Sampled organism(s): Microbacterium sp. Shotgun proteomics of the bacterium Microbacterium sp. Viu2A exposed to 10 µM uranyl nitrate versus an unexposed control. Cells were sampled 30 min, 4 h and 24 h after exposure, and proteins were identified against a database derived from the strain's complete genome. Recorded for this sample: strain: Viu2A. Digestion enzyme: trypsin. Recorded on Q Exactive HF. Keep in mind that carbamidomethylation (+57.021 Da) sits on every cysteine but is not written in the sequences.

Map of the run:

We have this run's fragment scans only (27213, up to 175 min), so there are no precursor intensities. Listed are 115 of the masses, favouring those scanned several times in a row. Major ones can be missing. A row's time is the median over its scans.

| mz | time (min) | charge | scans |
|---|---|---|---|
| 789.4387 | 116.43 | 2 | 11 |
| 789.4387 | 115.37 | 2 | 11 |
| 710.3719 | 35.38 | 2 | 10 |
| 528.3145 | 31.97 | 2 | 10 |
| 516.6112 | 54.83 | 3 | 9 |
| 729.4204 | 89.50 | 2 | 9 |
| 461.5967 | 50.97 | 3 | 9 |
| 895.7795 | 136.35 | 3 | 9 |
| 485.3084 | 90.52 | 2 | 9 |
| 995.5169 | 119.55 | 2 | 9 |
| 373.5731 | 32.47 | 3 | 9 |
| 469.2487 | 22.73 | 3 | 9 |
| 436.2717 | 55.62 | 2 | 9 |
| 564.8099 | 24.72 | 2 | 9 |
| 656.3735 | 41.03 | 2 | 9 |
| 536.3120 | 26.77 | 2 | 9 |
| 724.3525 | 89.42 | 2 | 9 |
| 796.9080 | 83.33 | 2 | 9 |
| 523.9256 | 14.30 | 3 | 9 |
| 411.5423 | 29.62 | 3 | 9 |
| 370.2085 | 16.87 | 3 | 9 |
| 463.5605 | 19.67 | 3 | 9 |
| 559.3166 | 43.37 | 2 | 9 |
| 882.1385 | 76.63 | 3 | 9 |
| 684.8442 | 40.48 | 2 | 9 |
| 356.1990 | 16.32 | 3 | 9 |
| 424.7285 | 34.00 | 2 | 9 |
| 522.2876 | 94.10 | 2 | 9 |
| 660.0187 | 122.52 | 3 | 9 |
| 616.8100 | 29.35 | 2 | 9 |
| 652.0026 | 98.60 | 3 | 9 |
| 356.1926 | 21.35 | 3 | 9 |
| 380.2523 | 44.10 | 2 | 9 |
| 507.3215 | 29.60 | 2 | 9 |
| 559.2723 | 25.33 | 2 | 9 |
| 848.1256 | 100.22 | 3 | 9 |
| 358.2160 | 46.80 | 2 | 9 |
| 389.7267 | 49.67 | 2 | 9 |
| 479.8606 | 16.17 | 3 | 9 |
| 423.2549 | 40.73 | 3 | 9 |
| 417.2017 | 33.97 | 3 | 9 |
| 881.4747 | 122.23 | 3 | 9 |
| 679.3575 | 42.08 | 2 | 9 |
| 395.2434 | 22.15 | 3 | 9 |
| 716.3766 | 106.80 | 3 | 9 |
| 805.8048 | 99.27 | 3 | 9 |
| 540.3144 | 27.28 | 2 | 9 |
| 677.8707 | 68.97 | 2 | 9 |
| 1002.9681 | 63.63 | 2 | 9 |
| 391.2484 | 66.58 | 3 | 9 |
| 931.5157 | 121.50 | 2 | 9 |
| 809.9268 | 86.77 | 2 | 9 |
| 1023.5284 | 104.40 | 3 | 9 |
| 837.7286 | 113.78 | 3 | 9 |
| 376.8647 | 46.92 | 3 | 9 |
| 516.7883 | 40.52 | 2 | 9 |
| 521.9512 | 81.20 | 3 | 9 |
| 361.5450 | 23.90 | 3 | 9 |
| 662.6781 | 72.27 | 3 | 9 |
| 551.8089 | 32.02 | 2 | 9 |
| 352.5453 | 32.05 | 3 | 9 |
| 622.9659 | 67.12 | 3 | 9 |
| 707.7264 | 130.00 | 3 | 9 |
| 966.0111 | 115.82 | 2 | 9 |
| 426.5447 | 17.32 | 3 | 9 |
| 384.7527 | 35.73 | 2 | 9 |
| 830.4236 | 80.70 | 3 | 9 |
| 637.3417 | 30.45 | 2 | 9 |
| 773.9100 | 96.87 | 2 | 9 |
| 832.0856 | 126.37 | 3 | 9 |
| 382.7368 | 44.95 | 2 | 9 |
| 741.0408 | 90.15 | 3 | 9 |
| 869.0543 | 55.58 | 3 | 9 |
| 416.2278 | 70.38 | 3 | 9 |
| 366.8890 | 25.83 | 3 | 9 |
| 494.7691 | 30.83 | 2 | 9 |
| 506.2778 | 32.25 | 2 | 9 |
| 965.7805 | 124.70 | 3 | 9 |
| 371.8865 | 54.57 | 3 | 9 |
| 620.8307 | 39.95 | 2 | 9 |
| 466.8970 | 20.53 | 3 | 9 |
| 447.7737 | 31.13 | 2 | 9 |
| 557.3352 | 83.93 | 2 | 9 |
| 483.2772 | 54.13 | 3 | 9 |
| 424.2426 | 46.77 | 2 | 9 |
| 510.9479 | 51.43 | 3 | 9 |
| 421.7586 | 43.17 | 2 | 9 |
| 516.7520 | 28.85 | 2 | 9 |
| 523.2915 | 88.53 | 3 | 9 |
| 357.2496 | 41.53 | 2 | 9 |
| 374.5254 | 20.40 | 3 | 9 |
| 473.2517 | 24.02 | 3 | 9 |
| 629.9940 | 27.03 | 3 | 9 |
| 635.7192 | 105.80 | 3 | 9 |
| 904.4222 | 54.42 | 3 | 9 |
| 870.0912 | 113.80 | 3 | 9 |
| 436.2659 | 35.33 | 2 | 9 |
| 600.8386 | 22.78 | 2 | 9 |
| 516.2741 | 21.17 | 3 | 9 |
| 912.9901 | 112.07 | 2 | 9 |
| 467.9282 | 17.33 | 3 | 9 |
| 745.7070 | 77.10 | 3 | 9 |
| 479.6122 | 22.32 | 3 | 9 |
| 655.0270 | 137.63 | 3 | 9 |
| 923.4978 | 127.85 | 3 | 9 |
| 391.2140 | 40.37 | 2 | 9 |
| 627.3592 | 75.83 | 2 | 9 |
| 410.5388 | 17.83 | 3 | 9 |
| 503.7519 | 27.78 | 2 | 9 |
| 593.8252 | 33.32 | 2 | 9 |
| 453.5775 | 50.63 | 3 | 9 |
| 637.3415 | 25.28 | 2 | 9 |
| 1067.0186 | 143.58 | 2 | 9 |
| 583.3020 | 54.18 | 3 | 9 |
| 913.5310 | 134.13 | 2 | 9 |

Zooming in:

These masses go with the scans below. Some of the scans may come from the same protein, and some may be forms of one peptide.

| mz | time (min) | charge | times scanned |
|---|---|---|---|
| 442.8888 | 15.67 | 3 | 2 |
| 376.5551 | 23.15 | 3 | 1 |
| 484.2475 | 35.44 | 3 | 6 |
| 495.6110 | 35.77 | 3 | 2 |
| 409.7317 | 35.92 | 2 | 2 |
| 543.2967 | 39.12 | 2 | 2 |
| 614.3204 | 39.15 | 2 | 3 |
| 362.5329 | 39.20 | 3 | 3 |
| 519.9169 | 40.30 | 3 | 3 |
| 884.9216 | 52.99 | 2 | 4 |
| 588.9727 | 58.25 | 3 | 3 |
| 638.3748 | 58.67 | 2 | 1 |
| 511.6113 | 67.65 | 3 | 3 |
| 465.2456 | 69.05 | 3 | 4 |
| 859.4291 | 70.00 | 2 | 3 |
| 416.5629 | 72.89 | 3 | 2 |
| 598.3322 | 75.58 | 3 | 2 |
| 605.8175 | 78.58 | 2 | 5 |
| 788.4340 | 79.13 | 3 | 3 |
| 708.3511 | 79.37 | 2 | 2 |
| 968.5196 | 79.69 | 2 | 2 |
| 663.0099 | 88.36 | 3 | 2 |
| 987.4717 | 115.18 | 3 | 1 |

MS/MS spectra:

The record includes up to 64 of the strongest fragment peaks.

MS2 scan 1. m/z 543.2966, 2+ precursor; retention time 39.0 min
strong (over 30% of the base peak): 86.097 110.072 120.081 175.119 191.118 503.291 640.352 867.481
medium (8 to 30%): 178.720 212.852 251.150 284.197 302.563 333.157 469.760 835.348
What each peak is:
- y1, 175.119
- y5, 503.291
- y6, 640.352
- y9, 867.481
- y10++, 469.760
- b4, 333.157
- a2, 191.118
- int(LH), 251.150
- immonium L/I, 86.097
- immonium H, 110.072
- immonium F, 120.081
Candidate: FAGGLHSIAGR, probability 99%

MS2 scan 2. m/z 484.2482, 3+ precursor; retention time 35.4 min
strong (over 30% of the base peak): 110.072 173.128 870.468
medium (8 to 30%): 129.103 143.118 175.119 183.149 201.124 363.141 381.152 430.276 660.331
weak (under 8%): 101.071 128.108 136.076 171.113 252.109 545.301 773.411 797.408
What each peak is:
- y1, 175.119
- y4, 430.276
- y5, 545.301
- y6, 660.331
- y7, 773.411
- y8, 870.468
- b2, 201.124
- a2, 173.128
- int(NH), 252.109
- int(ENH-H2O), 363.141
- int(ENH), 381.152
- immonium H, 110.072
Candidate: TVENHPIDDAALR, probability 99%

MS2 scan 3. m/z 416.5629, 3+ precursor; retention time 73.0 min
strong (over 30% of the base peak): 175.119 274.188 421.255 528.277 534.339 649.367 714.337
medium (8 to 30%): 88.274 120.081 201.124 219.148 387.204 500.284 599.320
What each peak is:
- y1, 175.119
- y2, 274.188
- y3, 421.255
- y4, 534.339
- y5, 649.367
- b4, 528.277
- b5, 599.320
- b6, 714.337
- a3, 387.204
- a4, 500.284
- immonium F, 120.081
Candidate: REELADIFVR, probability 99%

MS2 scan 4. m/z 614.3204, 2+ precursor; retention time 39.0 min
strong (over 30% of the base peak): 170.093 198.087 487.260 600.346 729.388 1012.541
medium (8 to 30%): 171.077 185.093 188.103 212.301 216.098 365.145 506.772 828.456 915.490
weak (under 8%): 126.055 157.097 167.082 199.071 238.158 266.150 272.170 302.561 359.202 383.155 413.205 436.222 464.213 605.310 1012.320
What each peak is:
- y2, 272.170
- y3, 359.202
- y5, 487.260
- y6, 600.346
- y7, 729.388
- y8, 828.456
- y9, 915.490
- y10, 1012.541
- y10++, 506.772
- b2, 216.098
- b2-H2O, 198.087
- b2-NH3, 199.071
- b4-NH3, 383.155
- a2, 188.103
- parent-H2O++, 605.310
- int(SP-CO), 157.097
- int(SP-H2O), 167.082
- int(SP), 185.093
- int(PSVE), 413.205
Candidate: QSPSVELGASPR, probability 99%

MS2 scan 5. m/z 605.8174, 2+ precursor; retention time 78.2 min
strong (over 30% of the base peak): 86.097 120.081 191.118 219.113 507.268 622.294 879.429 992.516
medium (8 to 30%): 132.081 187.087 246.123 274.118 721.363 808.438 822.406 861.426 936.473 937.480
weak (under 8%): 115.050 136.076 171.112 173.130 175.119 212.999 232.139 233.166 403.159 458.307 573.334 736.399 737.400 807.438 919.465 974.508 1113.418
What each peak is:
- y1, 175.119
- y2, 232.139
- y4, 507.268
- y5, 622.294
- y6, 721.363
- y7, 822.406
- y8, 879.429
- y9, 992.516
- b2, 219.113
- y8-H2O, 861.426
- y9-H2O, 974.508
- a2, 191.118
- int(LG), 171.112
- immonium L/I, 86.097
- immonium F, 120.081
Candidate: AFLGTVDFQGR, probability 99%
Likely also present: SWEAYDAIVR, 2+, precursor 605.30. Ions: b2 274.118, b3 403.159, y4 458.307, y5 573.334, y6 736.399, y7 807.438, y8 936.473

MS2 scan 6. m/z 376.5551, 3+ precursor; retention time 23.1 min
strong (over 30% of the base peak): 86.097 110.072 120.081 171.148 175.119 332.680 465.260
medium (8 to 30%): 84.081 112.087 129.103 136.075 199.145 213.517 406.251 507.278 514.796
What each peak is:
- y1, 175.119
- y8++, 465.260
- y9++, 514.796
- b2, 199.145
- a2, 171.148
- immonium L/I, 86.097
- immonium R-NH3, 112.087
Candidate: VVVREGEAIR, probability 65%

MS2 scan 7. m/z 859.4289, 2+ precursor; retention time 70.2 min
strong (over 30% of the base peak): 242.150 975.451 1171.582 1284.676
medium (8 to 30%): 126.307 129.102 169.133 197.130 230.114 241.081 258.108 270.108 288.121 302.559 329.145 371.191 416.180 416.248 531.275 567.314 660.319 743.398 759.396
What each peak is:
- y7, 743.398
- b4, 416.248
- b5, 531.275
- b6, 660.319
- b7, 759.396
- b9, 975.451
- b11, 1171.582
- b12, 1284.676
- y3-H2O, 288.121
- y4-H2O, 416.180
- int(PV-CO), 169.133
- int(PV), 197.130
- int(QE-CO), 230.114
- int(LQ), 242.150
- int(QE), 258.108
- int(QEA), 329.145
- int(LQE), 371.191
- int(PVLQE), 567.314
Candidate: SSKIDEVTDPVLQEAS, probability 90%

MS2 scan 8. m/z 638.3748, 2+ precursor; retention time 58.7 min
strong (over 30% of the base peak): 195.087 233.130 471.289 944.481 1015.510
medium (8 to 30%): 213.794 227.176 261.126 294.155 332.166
What each peak is:
- y5, 471.289
- b2, 195.087
- b3, 294.155
- int(LL), 227.176
Candidate: GHVLLEGVPGVAK, probability 90%

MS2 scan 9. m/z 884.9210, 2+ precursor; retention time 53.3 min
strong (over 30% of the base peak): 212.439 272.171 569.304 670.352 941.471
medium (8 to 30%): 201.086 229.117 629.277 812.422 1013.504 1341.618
What each peak is:
- y2, 272.171
- y5, 569.304
- y6, 670.352
- y8, 812.422
- y9, 941.471
- b2, 229.117
- b6, 629.277
- int(AE), 201.086
Candidate: DIAEAEQAEAATPAEPR, probability 90%

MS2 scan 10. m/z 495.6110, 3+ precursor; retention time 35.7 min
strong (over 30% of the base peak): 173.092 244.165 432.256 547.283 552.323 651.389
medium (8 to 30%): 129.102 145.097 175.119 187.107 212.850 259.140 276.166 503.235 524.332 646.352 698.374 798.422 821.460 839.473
What each peak is:
- y1, 175.119
- y2, 276.166
- y4, 432.256
- y5, 547.283
- y6, 646.352
- b6, 552.323
- b7, 651.389
- b9, 839.473
- y2-NH3, 259.140
- b9-H2O, 821.460
- a6, 524.332
- int(VS), 187.107
Candidate: AGRPVAVSTVDGVTR, probability 99%

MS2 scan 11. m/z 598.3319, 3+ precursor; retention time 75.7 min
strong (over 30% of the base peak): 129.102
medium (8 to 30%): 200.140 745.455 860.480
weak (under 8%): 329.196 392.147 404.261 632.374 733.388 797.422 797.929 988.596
What each peak is:
- y12++, 733.388
- y13++, 797.422
- b2, 200.140
- y13++ isotope, 797.929
Candidate: KAKEQVTHSLVYAYR, probability 60%

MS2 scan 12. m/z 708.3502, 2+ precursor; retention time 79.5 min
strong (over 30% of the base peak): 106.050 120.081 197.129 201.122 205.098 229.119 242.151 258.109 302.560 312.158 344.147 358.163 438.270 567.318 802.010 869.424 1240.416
Relative to scan 7, this peptide measures about 302.16 Da lighter. Shifted by that mass: scan 7's b5 to 229.119 (b2 here), b6 to 358.163 (b3 here), b11 to 869.424 (b8 here).
What each peak is:
- y1, 106.050
- b2, 229.119
- b3, 358.163
- b8, 869.424
- a2, 201.122
- int(DPV), 312.158
- int(DEV), 344.147
- int(PVLQ), 438.270
- int(PVLQE), 567.318
Candidate: IDEVTDPVLQEAS, probability 90%

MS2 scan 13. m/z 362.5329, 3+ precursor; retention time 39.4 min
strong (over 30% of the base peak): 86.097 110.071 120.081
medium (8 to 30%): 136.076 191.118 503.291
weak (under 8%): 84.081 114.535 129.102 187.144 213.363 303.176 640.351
What each peak is:
- y3, 303.176
- y5, 503.291
- y6, 640.351
- a2, 191.118
- immonium L/I, 86.097
- immonium H, 110.071
- immonium F, 120.081
Candidate: FAGGLHSIAGR, probability 90%

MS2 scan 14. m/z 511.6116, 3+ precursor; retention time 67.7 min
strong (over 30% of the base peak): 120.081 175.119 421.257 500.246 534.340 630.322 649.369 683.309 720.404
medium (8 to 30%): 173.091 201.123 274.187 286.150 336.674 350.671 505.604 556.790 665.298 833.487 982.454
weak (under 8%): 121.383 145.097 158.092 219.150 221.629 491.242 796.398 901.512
Against scan 3, the neutral mass is about 285.15 Da heavier. Shared peaks include that scan's y1, y2, y3, y4 and y5.
What each peak is:
- y1, 175.119
- y2, 274.187
- y3, 421.257
- y4, 534.340
- y5, 649.369
- y6, 720.404
- y7, 833.487
- b2, 286.150
- b3++, 221.629
- b5++, 350.671
- b8++, 500.246
- b9++, 556.790
- b10++, 630.322
- y1-NH3, 158.092
- b5-NH3, 683.309
- b6-NH3, 796.398
- b8-NH3, 982.454
- b8-H2O++, 491.242
- parent-H2O+++, 505.604
- immonium F, 120.081
Candidate: ERREELADIFVR, probability 99%

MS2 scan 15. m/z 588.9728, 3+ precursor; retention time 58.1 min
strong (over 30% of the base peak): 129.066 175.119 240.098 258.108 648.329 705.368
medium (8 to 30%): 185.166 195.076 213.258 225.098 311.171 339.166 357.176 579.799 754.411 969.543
What each peak is:
- y1, 175.119
- y9++, 579.799
- y10++, 648.329
- y12++, 754.411
- b2, 258.108
- b3, 357.176
- b2-H2O, 240.098
- b3-H2O, 339.166
- int(HS), 225.098
Candidate: EQVIHSLVYSYRDR, probability 90%

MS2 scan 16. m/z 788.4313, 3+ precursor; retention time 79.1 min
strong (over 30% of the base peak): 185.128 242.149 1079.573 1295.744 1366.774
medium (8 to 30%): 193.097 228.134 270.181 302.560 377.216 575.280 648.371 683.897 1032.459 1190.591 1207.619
What each peak is:
- y12, 1295.744
- y12++, 648.371
- y13, 1366.774
- y13++, 683.897
- b2, 185.128
- b3, 242.149
- int(NI), 228.134
Candidate: ALGYTNITYAPAGQVIQRGELK, probability 60%

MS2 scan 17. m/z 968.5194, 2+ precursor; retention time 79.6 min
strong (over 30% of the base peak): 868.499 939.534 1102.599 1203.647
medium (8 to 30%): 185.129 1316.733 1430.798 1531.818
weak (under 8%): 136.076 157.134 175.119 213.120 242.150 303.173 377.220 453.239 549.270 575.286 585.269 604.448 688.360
What each peak is:
- y1, 175.119
- y2, 303.173
- y8, 868.499
- y9, 939.534
- y10, 1102.599
- y11, 1203.647
- y12, 1316.733
- y14, 1531.818
- b2, 185.129
- b3, 242.150
- a2, 157.134
- immonium Y, 136.076
Candidate: ALGYTNITYAPAGQVIQR, probability 99%

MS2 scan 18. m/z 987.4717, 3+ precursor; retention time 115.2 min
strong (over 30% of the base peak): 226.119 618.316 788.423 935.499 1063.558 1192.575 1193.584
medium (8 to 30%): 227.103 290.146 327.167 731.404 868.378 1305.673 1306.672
What each peak is:
- y2, 290.146
- y5, 618.316
- y6, 731.404
- y7, 788.423
- y8, 935.499
- y9, 1063.558
- y10, 1192.575
- y11, 1305.673
- b2-H2O, 227.103
- int(PQ), 226.119
- int(TPQ), 327.167
- y10 isotope, 1193.584
- y11 isotope, 1306.672
Candidate: (+42.01)-TTPQTGNQNQEQQSALEQFGINLTDR, probability 90%

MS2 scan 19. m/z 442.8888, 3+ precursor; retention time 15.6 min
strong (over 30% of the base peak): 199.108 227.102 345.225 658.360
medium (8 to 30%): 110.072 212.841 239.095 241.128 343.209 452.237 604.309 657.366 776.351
What each peak is:
- y3, 345.225
- y6, 604.309
- y8, 776.351
- b4, 452.237
- b2-NH3, 241.128
- immonium H, 110.072
Candidate: TRHGVGDGSDLGR, probability 90%

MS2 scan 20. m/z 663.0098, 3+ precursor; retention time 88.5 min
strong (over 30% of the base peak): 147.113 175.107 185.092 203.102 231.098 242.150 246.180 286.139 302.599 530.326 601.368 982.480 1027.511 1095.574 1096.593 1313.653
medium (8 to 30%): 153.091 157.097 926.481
What each peak is:
- y1, 147.113
- y2, 246.180
- y6, 530.326
- y7, 601.368
- y10, 982.480
- y11, 1095.574
- b2, 203.102
- b2-H2O, 185.092
- b3-H2O, 286.139
- a2, 175.107
- int(GV), 157.097
- int(TE), 231.098
- int(LQ), 242.150
Candidate: TTTELQAFLDEHAGAGVVK, probability 90%

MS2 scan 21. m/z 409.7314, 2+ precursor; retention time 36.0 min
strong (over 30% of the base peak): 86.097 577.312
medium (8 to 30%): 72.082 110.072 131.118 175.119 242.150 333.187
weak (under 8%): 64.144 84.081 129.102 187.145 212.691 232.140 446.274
What each peak is:
- y1, 175.119
- y3, 333.187
- y4, 446.274
- y5, 577.312
- b2, 242.150
- immonium L/I, 86.097
Candidate: IQMLASR, probability 80%

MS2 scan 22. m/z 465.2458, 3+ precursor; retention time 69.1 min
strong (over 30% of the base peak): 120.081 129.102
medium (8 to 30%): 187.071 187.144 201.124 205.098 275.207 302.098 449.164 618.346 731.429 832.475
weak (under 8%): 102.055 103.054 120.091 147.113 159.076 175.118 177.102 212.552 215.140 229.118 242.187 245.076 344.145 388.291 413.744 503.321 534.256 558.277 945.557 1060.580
What each peak is:
- y1, 147.113
- y2, 275.207
- y3, 388.291
- y4, 503.321
- y5, 618.346
- y6, 731.429
- y7, 832.475
- y8, 945.557
- y9, 1060.580
- b2, 205.098
- b4, 449.164
- y1-H2O, 129.102
- a2, 177.102
- int(GE-CO), 159.076
- int(GE), 187.071
- int(IT-CO), 187.144
- int(DI-CO), 201.124
- int(IT), 215.140
- int(DI), 229.118
- int(LK), 242.187
- int(ED), 245.076
- int(GED), 302.098
- int(LDD), 344.145
- immonium E, 102.055
- immonium F, 120.081
Candidate: FGEDITLDDLKK, probability 99%

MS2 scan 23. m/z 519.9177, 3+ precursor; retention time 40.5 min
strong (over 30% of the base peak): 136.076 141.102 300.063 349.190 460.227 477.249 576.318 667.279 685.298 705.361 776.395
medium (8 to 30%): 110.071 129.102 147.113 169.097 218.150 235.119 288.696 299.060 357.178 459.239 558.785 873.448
What each peak is:
- y1, 147.113
- y2, 218.150
- y3, 349.190
- y4, 477.249
- y5, 576.318
- y6, 705.361
- y7, 776.395
- y8, 873.448
- b6, 685.298
- y1-H2O, 129.102
- y4-H2O, 459.239
- y4-NH3, 460.227
- b6-H2O, 667.279
- int(PA-CO), 141.102
- int(PA), 169.097
- int(PH), 235.119
- int(EVQ), 357.178
- immonium H, 110.071
- immonium Y, 136.076
Candidate: GPHYETPAEVQMAK, probability 99%

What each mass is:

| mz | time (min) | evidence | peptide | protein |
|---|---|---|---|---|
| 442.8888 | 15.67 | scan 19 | TRHGVGDGSDLGR | LCP family protein (A0AAJ5VCF9) |
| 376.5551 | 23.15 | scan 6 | VVVREGEAIR (uncertain) | whiA, if the peptide is right |
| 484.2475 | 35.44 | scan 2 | TVENHPIDDAALR | MoxR family ATPase (A0AAD3X435) |
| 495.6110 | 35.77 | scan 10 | AGRPVAVSTVDGVTR | FAD-dependent oxidoreductase (A0A4Y4B4L3) |
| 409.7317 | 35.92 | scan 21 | IQMLASR (uncertain) | raiA, if the peptide is right |
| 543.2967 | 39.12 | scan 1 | FAGGLHSIAGR | whiA |
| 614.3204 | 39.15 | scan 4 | QSPSVELGASPR | MoxR family ATPase (A0AAD3X435) |
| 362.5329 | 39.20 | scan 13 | FAGGLHSIAGR | whiA |
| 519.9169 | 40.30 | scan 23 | GPHYETPAEVQMAK | Purine-nucleoside phosphorylase (A0ACD4BA13) |
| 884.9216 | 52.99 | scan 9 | DIAEAEQAEAATPAEPR | AAA domain-containing protein (A0AAD3ZYJ2) |
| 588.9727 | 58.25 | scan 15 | EQVIHSLVYSYRDR | rplT |
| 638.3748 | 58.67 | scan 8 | GHVLLEGVPGVAK | MoxR family ATPase (A0AAD3X435) |
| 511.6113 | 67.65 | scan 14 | ERREELADIFVR | NAD-dependent succinate-semialdehyde dehydrogenase (A0AAD3X368) |
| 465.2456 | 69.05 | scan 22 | FGEDITLDDLKK | ferredoxin--NADP(+) reductase (A0AAJ5SKX8) |
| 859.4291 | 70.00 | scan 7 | SSKIDEVTDPVLQEAS | Iron-sulfur cluster-binding protein, RIESKE family (A0A4Y4B5T9) |
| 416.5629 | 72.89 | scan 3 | REELADIFVR | NAD-dependent succinate-semialdehyde dehydrogenase (A0AAD3X368) |
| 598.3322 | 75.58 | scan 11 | KAKEQVTHSLVYAYR (uncertain) | a variant or close relative of rplT, if the peptide is right |
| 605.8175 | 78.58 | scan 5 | AFLGTVDFQGR | glpX |
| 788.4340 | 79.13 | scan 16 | ALGYTNITYAPAGQVIQRGELK (uncertain) | Iron-sulfur cluster-binding protein, RIESKE family (A0A4Y4B5T9), if the peptide is right |
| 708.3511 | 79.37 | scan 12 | IDEVTDPVLQEAS | Iron-sulfur cluster-binding protein, RIESKE family (A0A4Y4B5T9) |
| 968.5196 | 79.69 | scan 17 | ALGYTNITYAPAGQVIQR | Iron-sulfur cluster-binding protein, RIESKE family (A0A4Y4B5T9) |
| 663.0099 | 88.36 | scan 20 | TTTELQAFLDEHAGAGVVK | purK |
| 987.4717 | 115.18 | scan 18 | (+42.01)-TTPQTGNQNQEQQSALEQFGINLTDR | AAA domain-containing protein (A0AAD3ZYJ2) |

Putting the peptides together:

- Scans 2, 4 and 8: 3 peptides of MoxR family ATPase (F6W70_05950, A0AAD3X435, Microbacterium maritypicum). These scans cover residues 2-14, 46-58 and 246-257 of its 323 residues.
- Scans 3 and 14: 2 peptides of NAD-dependent succinate-semialdehyde dehydrogenase (F6W70_03230, A0AAD3X368, Microbacterium maritypicum). These scans cover residues 62-73 of its 454 residues.
- Scans 7, 12 and 17: 3 peptides of Iron-sulfur cluster-binding protein, RIESKE family (F6W70_08500, A0A4Y4B5T9, Microbacterium maritypicum). These scans cover residues 96-113 and 510-525 of its 525 residues. Scan 16 may belong here too.
- Scans 9 and 18: 2 peptides of AAA domain-containing protein (F6W70_00990, A0AAD3ZYJ2, Microbacterium maritypicum). These scans cover residues 2-27 and 368-384 of its 735 residues.